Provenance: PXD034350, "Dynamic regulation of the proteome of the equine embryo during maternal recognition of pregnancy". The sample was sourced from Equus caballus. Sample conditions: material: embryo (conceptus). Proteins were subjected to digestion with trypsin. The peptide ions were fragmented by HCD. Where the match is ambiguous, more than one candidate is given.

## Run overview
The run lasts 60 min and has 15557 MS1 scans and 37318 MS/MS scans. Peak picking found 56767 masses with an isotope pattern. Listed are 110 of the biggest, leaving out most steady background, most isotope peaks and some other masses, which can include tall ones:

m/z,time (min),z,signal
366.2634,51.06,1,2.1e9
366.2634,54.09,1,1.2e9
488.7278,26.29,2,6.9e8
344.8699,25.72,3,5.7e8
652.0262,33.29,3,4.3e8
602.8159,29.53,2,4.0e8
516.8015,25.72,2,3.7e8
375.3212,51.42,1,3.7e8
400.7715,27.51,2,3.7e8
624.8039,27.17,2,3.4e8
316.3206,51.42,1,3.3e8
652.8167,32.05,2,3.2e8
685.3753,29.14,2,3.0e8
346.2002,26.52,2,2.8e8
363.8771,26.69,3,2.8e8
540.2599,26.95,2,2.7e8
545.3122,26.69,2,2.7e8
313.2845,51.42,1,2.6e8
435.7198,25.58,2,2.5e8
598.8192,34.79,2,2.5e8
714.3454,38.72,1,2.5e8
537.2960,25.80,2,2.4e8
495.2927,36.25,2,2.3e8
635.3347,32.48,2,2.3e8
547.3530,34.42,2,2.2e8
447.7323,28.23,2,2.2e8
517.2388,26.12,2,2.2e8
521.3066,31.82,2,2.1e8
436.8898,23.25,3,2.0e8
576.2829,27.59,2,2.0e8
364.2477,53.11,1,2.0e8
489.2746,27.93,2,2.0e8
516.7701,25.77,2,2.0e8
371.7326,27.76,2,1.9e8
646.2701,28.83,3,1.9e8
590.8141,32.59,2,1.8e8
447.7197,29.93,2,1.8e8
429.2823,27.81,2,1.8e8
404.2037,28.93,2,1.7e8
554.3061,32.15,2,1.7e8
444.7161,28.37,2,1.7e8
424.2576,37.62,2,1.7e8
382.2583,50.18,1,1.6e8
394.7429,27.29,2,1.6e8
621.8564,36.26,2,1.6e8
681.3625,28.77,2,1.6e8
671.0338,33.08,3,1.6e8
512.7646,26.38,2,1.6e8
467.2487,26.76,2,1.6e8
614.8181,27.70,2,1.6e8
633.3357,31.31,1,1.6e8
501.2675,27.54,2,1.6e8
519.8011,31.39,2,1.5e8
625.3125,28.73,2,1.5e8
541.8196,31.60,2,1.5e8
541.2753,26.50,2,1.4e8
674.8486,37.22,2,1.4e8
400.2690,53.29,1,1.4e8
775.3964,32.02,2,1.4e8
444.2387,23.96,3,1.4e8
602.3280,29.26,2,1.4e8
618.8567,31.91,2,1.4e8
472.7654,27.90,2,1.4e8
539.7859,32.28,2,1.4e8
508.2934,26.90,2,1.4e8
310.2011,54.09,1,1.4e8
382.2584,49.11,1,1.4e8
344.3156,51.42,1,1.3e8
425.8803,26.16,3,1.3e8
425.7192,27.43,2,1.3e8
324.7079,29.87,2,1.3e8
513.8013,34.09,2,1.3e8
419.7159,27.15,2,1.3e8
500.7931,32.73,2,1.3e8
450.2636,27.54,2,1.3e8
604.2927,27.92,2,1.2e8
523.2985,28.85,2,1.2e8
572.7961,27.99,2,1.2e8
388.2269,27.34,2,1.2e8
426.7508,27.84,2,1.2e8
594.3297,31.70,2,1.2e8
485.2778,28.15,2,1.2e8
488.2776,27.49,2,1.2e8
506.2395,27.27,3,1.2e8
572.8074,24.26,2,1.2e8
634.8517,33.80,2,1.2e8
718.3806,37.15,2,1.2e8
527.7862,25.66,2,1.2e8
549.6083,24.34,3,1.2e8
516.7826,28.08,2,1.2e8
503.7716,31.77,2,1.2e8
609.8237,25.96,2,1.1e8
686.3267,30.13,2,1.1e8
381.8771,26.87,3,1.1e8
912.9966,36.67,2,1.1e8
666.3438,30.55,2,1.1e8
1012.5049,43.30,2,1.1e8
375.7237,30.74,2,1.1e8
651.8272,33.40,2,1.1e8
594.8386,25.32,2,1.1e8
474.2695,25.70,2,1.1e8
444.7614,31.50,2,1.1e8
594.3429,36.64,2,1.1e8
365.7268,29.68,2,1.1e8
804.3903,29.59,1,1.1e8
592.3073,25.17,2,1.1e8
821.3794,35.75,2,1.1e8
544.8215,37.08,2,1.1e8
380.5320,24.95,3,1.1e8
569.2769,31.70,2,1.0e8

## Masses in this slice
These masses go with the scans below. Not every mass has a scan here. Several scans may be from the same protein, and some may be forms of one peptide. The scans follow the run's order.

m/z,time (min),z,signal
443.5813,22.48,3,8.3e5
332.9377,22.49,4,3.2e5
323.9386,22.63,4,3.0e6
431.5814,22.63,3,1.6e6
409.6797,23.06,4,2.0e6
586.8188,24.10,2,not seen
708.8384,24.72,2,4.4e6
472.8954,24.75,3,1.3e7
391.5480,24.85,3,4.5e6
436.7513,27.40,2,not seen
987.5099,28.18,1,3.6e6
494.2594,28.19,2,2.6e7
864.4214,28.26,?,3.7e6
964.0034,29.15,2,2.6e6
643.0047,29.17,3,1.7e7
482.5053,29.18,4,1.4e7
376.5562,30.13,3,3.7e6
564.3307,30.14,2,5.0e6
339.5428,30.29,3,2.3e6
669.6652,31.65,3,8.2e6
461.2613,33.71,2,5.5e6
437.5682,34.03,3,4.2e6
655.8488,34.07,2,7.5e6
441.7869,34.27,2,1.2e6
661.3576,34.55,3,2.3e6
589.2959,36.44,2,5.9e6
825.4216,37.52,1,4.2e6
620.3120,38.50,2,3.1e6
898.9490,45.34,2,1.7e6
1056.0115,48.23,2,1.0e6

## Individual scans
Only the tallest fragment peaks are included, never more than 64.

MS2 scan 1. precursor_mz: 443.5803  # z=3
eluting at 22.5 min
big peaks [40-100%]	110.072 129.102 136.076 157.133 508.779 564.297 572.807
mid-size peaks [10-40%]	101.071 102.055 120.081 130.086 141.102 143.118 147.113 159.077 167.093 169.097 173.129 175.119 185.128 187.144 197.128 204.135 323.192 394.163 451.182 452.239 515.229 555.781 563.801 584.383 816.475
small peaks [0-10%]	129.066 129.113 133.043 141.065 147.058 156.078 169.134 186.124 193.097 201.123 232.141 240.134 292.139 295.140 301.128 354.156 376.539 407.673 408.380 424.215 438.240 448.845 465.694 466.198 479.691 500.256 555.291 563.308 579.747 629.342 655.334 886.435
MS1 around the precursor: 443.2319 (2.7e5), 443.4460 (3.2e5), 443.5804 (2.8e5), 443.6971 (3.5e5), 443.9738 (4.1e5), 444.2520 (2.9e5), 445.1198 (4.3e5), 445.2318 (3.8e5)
Explained peaks: {"Q immonium": 101.071, "E immonium": 102.055, "R immonium": 129.113, "a2": 157.133, "y1": 175.119, "b2": 185.128, "y4^2+": 323.192, "y6^2+": 452.239, "y7-NH3^2+": 500.256, "y7^2+": 508.779, "y8-H2O^2+": 563.801, "y8-NH3^2+": 564.297, "y8^2+": 572.807, "y9^2+": 629.342, "y6-NH3": 886.435}
Likeliest peptide: ALQLEEE(cam)RKR - toss-up, 40%; or ALQLEEERK(cam)R - long shot, 15%; or ALQLE(cam)EERKR - long shot, 10%; or ALQLEE(cam)ERKR - long shot, 5%
The doubt is over which residue is modified.

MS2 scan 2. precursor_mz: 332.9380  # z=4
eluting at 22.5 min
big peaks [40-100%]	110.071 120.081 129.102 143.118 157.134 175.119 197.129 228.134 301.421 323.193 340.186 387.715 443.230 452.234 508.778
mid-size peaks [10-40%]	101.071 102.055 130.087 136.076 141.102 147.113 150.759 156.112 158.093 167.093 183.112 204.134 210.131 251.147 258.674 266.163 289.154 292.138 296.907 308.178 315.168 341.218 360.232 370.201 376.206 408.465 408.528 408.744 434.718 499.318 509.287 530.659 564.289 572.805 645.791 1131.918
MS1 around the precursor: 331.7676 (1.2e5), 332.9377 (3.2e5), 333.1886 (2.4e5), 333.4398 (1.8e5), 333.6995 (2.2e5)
Explained peaks: {"Q immonium": 101.071, "E immonium": 102.055, "a2": 157.134, "y1-NH3": 158.093, "y1": 175.119, "y3^2+": 258.674, "y4^2+": 323.193, "y2": 360.232, "y5^2+": 387.715, "y6-H2O^2+": 443.230, "y6^2+": 452.234, "y7^2+": 508.778, "y8-NH3^2+": 564.289, "y8^2+": 572.805}
Likeliest peptide: ALQLEEERK(cam)R - likely, 75%; or ALQLEEE(cam)RKR - long shot, 10%
The doubt is over which residue is modified.

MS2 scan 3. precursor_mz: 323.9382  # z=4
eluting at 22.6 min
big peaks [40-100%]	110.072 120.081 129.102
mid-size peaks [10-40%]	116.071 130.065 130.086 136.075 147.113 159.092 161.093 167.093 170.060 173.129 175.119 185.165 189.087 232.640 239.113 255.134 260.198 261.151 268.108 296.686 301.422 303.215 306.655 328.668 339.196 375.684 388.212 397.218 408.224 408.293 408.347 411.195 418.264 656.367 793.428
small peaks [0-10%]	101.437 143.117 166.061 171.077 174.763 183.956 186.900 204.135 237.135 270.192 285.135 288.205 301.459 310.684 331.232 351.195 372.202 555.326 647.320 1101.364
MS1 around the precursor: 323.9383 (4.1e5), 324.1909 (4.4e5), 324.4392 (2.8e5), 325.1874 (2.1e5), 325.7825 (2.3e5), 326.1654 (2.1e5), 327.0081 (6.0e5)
Explained peaks: {"H immonium": 110.072, "y1-H2O": 129.102, "y1-NH3": 130.086, "y1": 147.113, "a2": 185.165, "y2": 260.198, "y3": 331.232, "y7-H2O^2+": 388.212, "y7^2+": 397.218, "y4": 418.264, "y5": 555.326, "y6": 656.367, "y7": 793.428}
Likeliest peptide: VLSTVHTHSALK - near certain, 99%

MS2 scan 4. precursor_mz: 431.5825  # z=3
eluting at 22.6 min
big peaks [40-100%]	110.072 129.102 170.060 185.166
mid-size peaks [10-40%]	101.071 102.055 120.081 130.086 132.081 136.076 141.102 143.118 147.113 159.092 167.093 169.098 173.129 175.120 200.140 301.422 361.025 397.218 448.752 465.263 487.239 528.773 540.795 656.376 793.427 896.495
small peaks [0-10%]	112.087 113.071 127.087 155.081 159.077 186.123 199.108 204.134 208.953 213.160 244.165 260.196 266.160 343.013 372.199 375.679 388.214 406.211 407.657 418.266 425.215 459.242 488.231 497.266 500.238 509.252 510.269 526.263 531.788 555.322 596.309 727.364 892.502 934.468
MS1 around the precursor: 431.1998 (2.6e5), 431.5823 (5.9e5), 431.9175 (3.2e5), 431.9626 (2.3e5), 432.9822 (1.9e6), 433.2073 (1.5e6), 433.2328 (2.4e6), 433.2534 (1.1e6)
Same neutral mass as scan 3, at another charge and at about the same time. Shared peaks include that scan's y1, y2, y4, y5, y6, y7 and y7^2+.
Explained peaks: {"H immonium": 110.072, "y1-H2O": 129.102, "y1-NH3": 130.086, "y1": 147.113, "a2": 185.166, "b2": 213.160, "y2": 260.196, "y7-H2O^2+": 388.214, "y7^2+": 397.218, "y4": 418.266, "int STVH": 425.215, "y10-H2O^2+": 531.788, "y10^2+": 540.795, "y5": 555.322, "y6": 656.376, "y7": 793.427, "y8": 892.502}
Likeliest peptide: VLSTVHTHSALK - near certain, 99%

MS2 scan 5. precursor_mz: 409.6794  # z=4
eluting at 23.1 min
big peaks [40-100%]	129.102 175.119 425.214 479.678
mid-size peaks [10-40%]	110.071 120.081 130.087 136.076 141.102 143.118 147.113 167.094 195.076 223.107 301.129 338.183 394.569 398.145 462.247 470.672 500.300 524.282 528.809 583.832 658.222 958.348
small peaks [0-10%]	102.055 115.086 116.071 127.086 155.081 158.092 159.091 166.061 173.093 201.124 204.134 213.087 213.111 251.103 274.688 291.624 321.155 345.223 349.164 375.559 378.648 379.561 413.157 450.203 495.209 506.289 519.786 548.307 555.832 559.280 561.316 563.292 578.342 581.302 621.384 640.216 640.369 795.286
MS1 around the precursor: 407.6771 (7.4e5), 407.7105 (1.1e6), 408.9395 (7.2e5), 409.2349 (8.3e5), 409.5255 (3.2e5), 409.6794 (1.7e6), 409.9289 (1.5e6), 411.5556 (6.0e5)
Explained peaks: -
Likeliest peptide: no confident match

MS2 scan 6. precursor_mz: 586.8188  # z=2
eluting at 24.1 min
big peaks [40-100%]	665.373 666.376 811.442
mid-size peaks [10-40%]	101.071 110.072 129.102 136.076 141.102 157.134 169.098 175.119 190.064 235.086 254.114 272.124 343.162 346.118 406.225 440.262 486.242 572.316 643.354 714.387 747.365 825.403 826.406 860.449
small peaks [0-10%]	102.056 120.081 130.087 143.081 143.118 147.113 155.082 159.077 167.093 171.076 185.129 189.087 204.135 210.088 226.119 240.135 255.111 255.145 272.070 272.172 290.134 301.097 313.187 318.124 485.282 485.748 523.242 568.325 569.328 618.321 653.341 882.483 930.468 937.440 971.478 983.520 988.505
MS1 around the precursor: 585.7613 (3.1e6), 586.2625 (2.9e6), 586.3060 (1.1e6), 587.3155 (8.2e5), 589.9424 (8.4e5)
Explained peaks: {"Q immonium": 101.071, "E immonium": 102.056, "y1-H2O": 129.102, "y1-NH3": 130.087, "y1": 147.113, "a2": 157.134, "b2": 185.129, "b3": 313.187, "y7-H2O^2+": 485.748, "y7-NH3^2+": 486.242, "y4": 618.321, "y5": 747.365, "y6": 860.449, "y7-NH3": 971.478, "y7": 988.505}
Likeliest peptide: ALQLEEE(cam)RK - long shot, 20%; or ALQLEE(cam)ERK - long shot, 20%
The doubt is over which residue is modified.

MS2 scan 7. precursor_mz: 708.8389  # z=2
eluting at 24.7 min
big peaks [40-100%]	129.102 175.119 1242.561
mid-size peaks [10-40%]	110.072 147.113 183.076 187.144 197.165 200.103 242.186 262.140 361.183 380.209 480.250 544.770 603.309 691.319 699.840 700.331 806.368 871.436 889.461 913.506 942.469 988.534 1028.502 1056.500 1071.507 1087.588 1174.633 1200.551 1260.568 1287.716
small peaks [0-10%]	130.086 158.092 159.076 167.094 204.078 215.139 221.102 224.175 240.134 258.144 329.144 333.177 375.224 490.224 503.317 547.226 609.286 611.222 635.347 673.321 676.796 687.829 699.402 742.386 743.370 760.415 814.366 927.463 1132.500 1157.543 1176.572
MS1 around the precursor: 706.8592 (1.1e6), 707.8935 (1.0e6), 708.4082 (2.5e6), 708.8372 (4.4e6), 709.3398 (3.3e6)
Explained peaks: {"y1-NH3": 158.092, "y1": 175.119, "b2-NH3": 183.076, "b2": 200.103, "b3": 329.144, "y3": 361.183, "y6^2+": 380.209, "y8^2+": 480.250, "y4": 490.224, "y9^2+": 544.770, "y5": 603.309, "y10^2+": 609.286, "y11^2+": 673.321, "precursor-H2O^2+": 699.840, "precursor-NH3^2+": 700.331, "y6-NH3": 742.386, "b7": 814.366, "y7-NH3": 871.436, "b8": 927.463, "y8-NH3": 942.469, "a9": 1028.502, "b9": 1056.500, "y9-NH3": 1071.507, "y10-NH3": 1200.551, "b11": 1242.561}
Likeliest peptide: AQEEAERLEADR - near certain, 99%
Probable co-eluting peptide: KLSVVEQEKIDK (2+), giving y1 147.113, b2 242.186, y2 262.140, y3 375.224, y4 503.317, y6 760.415, y7 889.461, y8 988.534, y10 1174.633, y11 1287.716

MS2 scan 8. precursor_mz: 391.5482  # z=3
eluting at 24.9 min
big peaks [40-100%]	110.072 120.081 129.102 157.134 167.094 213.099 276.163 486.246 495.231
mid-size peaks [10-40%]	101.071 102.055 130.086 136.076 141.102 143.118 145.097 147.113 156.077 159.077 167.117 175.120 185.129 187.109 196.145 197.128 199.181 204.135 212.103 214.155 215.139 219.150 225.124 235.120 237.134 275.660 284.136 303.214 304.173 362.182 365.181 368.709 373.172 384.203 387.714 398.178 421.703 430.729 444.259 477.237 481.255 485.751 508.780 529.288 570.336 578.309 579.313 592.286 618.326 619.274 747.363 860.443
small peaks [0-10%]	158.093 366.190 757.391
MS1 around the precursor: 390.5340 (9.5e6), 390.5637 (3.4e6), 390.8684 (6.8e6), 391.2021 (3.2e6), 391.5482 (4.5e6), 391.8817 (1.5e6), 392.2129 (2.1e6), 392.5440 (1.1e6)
Explained peaks: {"Q immonium": 101.071, "E immonium": 102.055, "y1-H2O": 129.102, "y1-NH3": 130.086, "y1": 147.113, "a2": 157.134, "b2-H2O": 167.117, "b2": 185.129, "y2": 303.214, "y5-H2O^2+": 365.181, "y6^2+": 430.729, "y7-H2O^2+": 485.751, "y7-NH3^2+": 486.246, "y4": 618.326, "y5": 747.363, "y6": 860.443}
Likeliest peptide: ALQLEE(cam)ERK - toss-up, 40%; or ALQLEEE(cam)RK - long shot, 35%
The doubt is over which residue is modified.

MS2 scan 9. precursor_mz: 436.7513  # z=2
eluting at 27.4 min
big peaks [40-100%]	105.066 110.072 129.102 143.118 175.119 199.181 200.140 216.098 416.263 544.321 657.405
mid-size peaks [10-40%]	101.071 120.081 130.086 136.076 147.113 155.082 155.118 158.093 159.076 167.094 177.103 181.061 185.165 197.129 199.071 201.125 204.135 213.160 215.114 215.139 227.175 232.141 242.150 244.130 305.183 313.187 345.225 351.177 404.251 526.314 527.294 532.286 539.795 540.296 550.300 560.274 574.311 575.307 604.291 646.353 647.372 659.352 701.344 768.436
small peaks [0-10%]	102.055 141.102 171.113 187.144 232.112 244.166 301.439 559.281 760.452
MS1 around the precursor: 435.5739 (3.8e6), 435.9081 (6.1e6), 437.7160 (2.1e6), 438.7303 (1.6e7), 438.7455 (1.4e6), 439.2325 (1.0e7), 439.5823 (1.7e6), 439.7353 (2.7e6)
Explained peaks: {"Q immonium": 101.071, "y1-NH3": 158.093, "y1": 175.119, "b2-NH3": 199.071, "y2-NH3": 215.114, "b2": 216.098, "y2": 232.141, "int ALG": 242.150, "int LQA": 313.187, "y3": 345.225, "y4": 416.263, "y5-NH3": 527.294, "y5": 544.321, "y6": 657.405, "y7-NH3": 768.436}
Likeliest peptide: SQLQALGR - very likely, 90%

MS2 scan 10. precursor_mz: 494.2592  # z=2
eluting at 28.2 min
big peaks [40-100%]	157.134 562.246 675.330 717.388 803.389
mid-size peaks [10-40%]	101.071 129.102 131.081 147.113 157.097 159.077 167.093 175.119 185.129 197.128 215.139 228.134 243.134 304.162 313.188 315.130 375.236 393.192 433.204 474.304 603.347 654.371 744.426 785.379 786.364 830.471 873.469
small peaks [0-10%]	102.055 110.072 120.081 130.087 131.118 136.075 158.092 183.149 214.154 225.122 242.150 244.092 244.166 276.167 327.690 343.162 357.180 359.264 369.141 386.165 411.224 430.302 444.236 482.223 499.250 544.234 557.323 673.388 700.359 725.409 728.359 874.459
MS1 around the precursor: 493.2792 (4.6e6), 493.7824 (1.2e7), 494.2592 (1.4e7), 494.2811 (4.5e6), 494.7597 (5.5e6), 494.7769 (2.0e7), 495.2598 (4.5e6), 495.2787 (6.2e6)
Explained peaks: {"Q immonium": 101.071, "E immonium": 102.055, "a2": 157.134, "y1-NH3": 158.092, "y1": 175.119, "b2": 185.129, "y2": 304.162, "b3": 313.188, "y6-H2O^2+": 393.192, "y3": 433.204, "y4-H2O": 544.234, "y4": 562.246, "y5": 675.330, "y6-H2O": 785.379, "y6-NH3": 786.364, "y6": 803.389}
Likeliest peptide: ALQLEEER - near certain, 99%

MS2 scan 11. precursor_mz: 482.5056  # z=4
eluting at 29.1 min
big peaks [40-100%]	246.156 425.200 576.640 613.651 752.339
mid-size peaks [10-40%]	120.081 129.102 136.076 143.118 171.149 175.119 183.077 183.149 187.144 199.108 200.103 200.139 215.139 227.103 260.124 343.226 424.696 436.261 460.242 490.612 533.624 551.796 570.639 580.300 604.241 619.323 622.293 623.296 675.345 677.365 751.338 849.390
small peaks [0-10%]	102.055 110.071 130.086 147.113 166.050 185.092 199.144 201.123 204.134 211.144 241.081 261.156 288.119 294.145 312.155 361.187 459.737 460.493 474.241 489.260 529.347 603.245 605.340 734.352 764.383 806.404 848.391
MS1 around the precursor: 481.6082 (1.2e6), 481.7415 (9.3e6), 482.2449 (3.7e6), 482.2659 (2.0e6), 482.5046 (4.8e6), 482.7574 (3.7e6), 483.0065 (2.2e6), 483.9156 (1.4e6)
Explained peaks: {"E immonium": 102.055, "y1": 175.119, "b2-NH3": 183.077, "b2": 200.103, "y6^2+": 343.226, "y8^2+": 436.261, "y13^3+": 490.612, "y5": 529.347, "y14^3+": 533.624, "y15^3+": 576.640, "y16^3+": 619.323}
Likeliest peptide: AQEEAERLEADRVAALR - near certain, 99%

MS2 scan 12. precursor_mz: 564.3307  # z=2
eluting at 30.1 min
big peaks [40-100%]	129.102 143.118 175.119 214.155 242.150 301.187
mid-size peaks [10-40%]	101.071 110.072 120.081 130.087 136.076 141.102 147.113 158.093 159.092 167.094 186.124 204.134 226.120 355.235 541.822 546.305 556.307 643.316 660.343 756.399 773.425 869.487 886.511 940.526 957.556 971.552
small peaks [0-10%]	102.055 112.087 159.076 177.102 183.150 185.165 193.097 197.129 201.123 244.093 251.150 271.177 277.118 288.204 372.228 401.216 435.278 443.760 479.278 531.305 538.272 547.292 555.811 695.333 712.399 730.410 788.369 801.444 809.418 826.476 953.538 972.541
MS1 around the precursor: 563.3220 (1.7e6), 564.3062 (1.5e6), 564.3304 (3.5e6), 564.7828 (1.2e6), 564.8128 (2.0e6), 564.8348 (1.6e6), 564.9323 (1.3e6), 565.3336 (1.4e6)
Explained peaks: {"E immonium": 102.055, "R-NH3 immonium": 112.087, "a1": 143.118, "y1-NH3": 158.093, "y1": 175.119, "a2": 214.155, "b2": 242.150, "b3": 355.235, "y7^2+": 443.760, "y8^2+": 479.278, "y4": 531.305, "y5-NH3": 643.316, "y5": 660.343, "y6-NH3": 756.399, "y6": 773.425, "y7-NH3": 869.487, "y7": 886.511, "y8-NH3": 940.526, "b8": 953.538, "y8": 957.556}
Likeliest peptide: (cam)-IALLEEARR - very likely, 85%

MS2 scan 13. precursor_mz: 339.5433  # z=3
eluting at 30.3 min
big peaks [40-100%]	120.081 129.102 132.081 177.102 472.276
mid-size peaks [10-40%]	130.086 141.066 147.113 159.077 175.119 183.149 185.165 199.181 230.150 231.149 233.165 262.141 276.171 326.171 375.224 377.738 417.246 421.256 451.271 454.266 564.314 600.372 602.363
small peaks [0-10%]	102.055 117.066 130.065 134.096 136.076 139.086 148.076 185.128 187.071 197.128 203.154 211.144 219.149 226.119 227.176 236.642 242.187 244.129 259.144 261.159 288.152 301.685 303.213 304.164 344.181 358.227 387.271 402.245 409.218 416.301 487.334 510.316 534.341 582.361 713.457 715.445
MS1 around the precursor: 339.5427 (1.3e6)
Explained peaks: {"F immonium": 120.081, "y1-H2O": 129.102, "y1-NH3": 130.086, "y1": 147.113, "a1": 177.102, "int PI-CO": 183.149, "int PI": 211.144, "y4^2+": 236.642, "int IK": 242.187, "y2-H2O": 244.129, "y2": 262.141, "a2": 276.171, "b2": 304.164, "int PID": 326.171, "y3": 375.224, "b3": 417.246, "y4-H2O": 454.266, "y4": 472.276, "y5-H2O": 582.361, "y5": 600.372, "y6": 713.457}
Likeliest peptide: (cam)-FVIKPIDK - likely, 70%

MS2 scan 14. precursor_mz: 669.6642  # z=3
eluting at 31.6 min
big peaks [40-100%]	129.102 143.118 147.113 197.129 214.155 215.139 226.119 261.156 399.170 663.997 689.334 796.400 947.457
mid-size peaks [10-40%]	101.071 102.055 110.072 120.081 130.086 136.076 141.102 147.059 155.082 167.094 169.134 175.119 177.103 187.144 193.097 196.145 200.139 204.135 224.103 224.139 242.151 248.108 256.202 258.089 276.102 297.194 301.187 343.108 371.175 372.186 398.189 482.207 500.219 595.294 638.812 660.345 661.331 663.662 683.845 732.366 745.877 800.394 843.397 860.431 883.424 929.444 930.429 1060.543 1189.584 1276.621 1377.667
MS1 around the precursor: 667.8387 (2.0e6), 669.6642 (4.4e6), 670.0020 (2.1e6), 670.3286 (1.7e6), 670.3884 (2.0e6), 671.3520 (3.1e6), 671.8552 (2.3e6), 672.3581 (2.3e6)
Explained peaks: -
Likeliest peptide: unidentified

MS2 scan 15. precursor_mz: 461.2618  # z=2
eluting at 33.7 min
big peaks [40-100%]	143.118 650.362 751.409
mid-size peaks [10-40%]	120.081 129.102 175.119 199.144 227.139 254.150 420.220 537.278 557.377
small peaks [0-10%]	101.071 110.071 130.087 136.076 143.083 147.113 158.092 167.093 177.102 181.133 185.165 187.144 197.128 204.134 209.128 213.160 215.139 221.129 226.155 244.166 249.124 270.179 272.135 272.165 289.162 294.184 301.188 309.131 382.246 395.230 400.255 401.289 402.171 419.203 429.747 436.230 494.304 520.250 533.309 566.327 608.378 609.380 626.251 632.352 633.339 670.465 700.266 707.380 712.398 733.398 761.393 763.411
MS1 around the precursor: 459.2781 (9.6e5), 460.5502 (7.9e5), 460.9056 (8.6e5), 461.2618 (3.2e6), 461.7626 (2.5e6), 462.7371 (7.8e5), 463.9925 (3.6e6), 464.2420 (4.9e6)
Explained peaks: -
Likeliest peptide: none found

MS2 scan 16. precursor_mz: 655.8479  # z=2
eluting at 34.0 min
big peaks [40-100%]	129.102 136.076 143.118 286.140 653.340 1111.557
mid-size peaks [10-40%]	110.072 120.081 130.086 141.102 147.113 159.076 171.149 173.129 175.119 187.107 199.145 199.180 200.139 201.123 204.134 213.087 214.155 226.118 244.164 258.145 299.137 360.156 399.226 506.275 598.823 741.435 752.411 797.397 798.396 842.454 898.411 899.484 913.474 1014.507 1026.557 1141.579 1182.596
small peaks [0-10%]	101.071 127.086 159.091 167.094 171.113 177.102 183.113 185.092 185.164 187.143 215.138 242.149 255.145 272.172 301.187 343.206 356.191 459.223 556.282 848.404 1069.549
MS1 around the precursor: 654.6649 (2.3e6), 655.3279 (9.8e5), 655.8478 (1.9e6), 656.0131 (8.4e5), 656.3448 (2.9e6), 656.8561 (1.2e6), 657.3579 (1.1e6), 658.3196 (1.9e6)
Explained peaks: {"F immonium": 120.081, "Y immonium": 136.076, "y1": 175.119, "b2-NH3": 183.113, "b2": 200.139, "y2-NH3": 255.145, "y2": 272.172, "y3": 343.206, "int PDF": 360.156, "int PDFV": 459.223, "y4": 506.275, "y9^2+": 556.282, "y5": 653.340, "y6": 752.411, "y7": 899.484, "y8": 1014.507, "y9": 1111.557, "y10": 1182.596}
Likeliest peptide: KAPDFVFYAPR - near certain, 99%

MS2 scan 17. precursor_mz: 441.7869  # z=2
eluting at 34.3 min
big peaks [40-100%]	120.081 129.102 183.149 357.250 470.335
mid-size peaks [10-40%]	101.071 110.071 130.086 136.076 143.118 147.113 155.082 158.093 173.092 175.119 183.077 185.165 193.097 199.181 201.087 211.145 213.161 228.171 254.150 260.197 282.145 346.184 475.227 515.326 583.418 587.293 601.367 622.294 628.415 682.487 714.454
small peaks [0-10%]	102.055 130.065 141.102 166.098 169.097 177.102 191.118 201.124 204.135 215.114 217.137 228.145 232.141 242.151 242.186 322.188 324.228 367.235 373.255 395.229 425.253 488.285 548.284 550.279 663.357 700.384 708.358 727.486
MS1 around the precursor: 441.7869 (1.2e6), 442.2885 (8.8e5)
Explained peaks: {"a1": 102.055, "y1-H2O": 129.102, "y1-NH3": 130.086, "y1": 147.113, "a2": 173.092, "b2-H2O": 183.077, "b2": 201.087, "y2-H2O": 242.186, "y2": 260.197, "b3-H2O": 282.145, "int ILP": 324.228, "y3": 357.250, "b4-H2O": 395.229, "y4": 470.335, "y5": 583.418, "y6": 682.487}
Likeliest peptide: EAVILPIK - very likely, 95%

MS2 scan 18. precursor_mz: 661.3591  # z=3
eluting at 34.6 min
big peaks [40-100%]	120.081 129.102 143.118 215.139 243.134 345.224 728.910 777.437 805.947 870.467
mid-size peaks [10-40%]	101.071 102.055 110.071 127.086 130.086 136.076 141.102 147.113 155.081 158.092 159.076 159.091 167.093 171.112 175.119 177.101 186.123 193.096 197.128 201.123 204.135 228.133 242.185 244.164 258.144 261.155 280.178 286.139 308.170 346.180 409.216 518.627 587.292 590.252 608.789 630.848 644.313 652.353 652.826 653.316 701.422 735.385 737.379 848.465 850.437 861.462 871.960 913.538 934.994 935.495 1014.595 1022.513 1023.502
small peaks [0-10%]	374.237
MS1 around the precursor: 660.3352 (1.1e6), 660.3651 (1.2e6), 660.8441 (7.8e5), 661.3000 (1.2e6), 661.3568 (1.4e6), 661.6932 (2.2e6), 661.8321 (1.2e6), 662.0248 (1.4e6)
Explained peaks: {"E immonium": 102.055, "y1-NH3": 158.092, "y1": 175.119, "a2": 215.139, "b2": 243.134, "int DGL": 286.139, "y3": 345.224, "y11^2+": 630.848, "y13^2+": 728.910, "y14^2+": 777.437, "y15^2+": 805.947, "y16-H2O^2+": 861.462, "y16^2+": 870.467, "y17^2+": 934.994, "y17^2+ M+1": 935.495}
Likeliest peptide: LEEGPPVTTVLTREDGLR - very likely, 90%

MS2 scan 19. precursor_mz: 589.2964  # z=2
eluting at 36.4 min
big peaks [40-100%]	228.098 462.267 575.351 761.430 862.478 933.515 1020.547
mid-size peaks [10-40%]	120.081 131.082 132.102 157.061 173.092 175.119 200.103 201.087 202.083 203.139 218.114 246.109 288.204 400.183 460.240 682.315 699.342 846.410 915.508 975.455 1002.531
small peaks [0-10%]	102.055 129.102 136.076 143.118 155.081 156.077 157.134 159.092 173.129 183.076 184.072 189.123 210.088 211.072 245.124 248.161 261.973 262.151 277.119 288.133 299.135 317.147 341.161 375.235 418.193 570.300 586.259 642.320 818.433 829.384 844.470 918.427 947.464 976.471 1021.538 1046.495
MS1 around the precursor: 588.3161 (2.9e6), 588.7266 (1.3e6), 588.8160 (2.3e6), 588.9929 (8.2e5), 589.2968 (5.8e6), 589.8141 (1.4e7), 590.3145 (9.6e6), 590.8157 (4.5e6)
Explained peaks: {"E immonium": 102.055, "F immonium": 120.081, "y1": 132.102, "y2": 203.139, "b4": 570.300, "b5-NH3": 682.315, "b5": 699.342, "b6-NH3": 829.384, "b6": 846.410, "a7": 947.464, "b7": 975.455, "b8": 1046.495}
Likeliest peptide: QRID(cam)EFEAL - long shot, 25%; or (cam)-QRIDEFEAL - long shot, 5%
The doubt is over which residue is modified.

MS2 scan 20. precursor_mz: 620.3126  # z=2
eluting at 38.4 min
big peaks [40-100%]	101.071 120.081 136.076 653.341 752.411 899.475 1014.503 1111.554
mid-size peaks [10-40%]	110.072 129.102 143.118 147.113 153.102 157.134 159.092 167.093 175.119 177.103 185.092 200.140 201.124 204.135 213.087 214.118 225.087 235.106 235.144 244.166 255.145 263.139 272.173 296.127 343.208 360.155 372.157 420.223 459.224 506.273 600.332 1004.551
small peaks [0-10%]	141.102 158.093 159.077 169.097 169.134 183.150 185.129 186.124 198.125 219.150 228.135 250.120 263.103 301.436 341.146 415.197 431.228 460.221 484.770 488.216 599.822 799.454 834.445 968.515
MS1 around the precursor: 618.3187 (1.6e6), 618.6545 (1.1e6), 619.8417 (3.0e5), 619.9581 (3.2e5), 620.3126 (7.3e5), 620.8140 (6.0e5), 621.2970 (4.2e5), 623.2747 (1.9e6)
Relative to scan 16, the neutral mass is about 71.07 Da lighter. The peaks in common include scan 16's y2, y3, y4, y5, y6, y7, y8 and y9.
Explained peaks: {"a1": 101.071, "F immonium": 120.081, "Y immonium": 136.076, "int AP-CO": 141.102, "y1-NH3": 158.093, "int AP": 169.097, "y1": 175.119, "int PD-CO": 185.092, "a2": 198.125, "int PD": 213.087, "int YA": 235.106, "y2-NH3": 255.145, "int DF": 263.103, "y2": 272.173, "b3": 341.146, "y3": 343.208, "int PDF": 360.155, "int PDFV": 459.224, "a4": 460.221, "b4": 488.216, "y4": 506.273, "y5": 653.341, "y6": 752.411, "y7": 899.475, "y8": 1014.503, "y9": 1111.554}
Likeliest peptide: (cam)-APDFVFYAPR - very likely, 90%

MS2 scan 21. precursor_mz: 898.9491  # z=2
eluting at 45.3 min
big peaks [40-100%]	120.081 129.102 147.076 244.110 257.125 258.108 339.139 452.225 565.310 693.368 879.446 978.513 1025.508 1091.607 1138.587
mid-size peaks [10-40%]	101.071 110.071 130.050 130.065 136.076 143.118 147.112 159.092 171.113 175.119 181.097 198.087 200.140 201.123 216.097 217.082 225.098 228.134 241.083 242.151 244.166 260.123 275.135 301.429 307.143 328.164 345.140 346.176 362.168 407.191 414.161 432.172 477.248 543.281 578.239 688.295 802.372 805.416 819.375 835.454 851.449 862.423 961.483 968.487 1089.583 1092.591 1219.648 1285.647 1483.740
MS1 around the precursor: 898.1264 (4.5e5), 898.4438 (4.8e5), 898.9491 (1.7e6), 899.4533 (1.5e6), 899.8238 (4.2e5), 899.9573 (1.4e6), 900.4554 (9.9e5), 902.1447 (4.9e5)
Explained peaks: {"Q immonium": 101.071, "H immonium": 110.071, "y1-NH3": 130.050, "y1": 147.076, "W immonium": 159.092, "int SQ-H2O": 198.087, "int NI-CO": 200.140, "int SQ": 216.097, "int TD": 217.082, "b2": 225.098, "int NI": 228.134, "int LQ": 242.151, "y2-H2O": 257.125, "y2-NH3": 258.108, "y2": 275.135, "b3": 339.139, "y3-NH3": 345.140, "y3": 362.168, "int QTDS": 432.172, "b4": 452.225, "b5": 565.310, "y5": 578.239, "y6-H2O": 688.295, "b6": 693.368, "y7": 819.375, "a7": 851.449, "b7-NH3": 862.423, "b7": 879.446, "b8-NH3": 961.483, "b8": 978.513, "b9": 1091.607, "b10": 1219.648}
Likeliest peptide: SHNILQWVLQTDSQQ - near certain, 99%

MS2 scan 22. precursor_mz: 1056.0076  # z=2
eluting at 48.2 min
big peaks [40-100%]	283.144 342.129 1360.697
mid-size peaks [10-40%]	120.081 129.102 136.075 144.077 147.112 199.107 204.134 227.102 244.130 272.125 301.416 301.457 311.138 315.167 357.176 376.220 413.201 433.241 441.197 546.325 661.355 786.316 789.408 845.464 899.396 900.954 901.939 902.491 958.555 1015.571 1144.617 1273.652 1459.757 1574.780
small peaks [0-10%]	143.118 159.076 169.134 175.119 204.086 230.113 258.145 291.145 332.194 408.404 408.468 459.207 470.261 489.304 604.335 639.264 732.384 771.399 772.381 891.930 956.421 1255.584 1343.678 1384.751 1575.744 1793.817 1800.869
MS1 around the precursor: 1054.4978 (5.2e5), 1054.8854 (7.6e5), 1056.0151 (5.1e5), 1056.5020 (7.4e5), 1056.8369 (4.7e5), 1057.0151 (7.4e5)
Explained peaks: {"F immonium": 120.081, "y1-H2O": 129.102, "Y immonium": 136.075, "y1": 147.112, "int PE-CO": 199.107, "int PE": 227.102, "int TQ": 230.113, "y2-NH3": 258.145, "a2": 283.144, "b2": 311.138, "int PED": 342.129, "y3": 376.220, "int PEDV": 441.197, "int SEEL": 459.207, "y4": 489.304, "y5": 661.355, "y6-H2O": 771.399, "y6-NH3": 772.381, "y6": 789.408, "y15-H2O^2+": 891.930, "y15^2+": 900.954, "y7": 902.491, "y8": 1015.571, "y9": 1144.617, "y10": 1273.652, "y11-NH3": 1343.678, "y11": 1360.697, "y12": 1459.757, "y13": 1574.780, "y15": 1800.869}
Likeliest peptide: FYPEDVSEELIQD(cam)ITQK - long shot, 20%; or FYPEDVSEELIQDITQK(cam) - long shot, 15%
The doubt is over which residue is modified.

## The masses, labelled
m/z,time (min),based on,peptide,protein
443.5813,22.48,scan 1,ALQLEEE(cam)RKR (only a guess),"EZR, if the peptide is right"
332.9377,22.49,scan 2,ALQLEEERK(cam)R (site uncertain),EZR
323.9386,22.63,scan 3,VLSTVHTHSALK,AIMP2
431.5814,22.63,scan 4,VLSTVHTHSALK,AIMP2
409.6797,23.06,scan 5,not assigned,-
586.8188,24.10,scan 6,ALQLEEE(cam)RK (only a guess),"EZR, if the peptide is right"
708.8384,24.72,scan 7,AQEEAERLEADR,EZR
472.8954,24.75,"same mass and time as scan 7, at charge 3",AQEEAERLEADR,EZR
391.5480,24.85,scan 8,ALQLEE(cam)ERK (only a guess),"EZR, if the peptide is right"
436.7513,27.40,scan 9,SQLQALGR,-
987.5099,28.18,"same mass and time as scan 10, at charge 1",ALQLEEER,EZR
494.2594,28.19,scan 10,ALQLEEER,EZR
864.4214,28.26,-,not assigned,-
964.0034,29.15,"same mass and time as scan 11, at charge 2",AQEEAERLEADRVAALR,EZR
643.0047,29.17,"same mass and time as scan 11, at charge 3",AQEEAERLEADRVAALR,EZR
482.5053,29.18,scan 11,AQEEAERLEADRVAALR,EZR
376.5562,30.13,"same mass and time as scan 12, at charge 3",(cam)-IALLEEARR,EZR
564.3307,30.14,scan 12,(cam)-IALLEEARR,EZR
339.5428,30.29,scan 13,(cam)-FVIKPIDK (uncertain),"EZR, if the peptide is right"
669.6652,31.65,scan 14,not assigned,-
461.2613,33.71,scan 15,not assigned,-
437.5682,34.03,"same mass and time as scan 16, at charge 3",KAPDFVFYAPR,EZR
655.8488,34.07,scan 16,KAPDFVFYAPR,EZR
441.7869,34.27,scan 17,EAVILPIK,VPS4A
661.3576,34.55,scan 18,LEEGPPVTTVLTREDGLR,PDHA1
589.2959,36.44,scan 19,QRID(cam)EFEAL (only a guess),"EZR, if the peptide is right"
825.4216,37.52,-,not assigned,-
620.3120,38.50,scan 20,(cam)-APDFVFYAPR,EZR
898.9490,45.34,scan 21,SHNILQWVLQTDSQQ,LRRC59
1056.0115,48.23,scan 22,FYPEDVSEELIQD(cam)ITQK (only a guess),"EZR, if the peptide is right"

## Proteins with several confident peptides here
- Scans 2, 7, 10, 11, 12, 16 and 20: 7 peptides of Ezrin (EZR, F7BPT4). These scans cover residues 341-351, 450-476 and 506-514 of its 664 residues. Scans 1, 6, 8, 13, 19 and 22 may belong here too.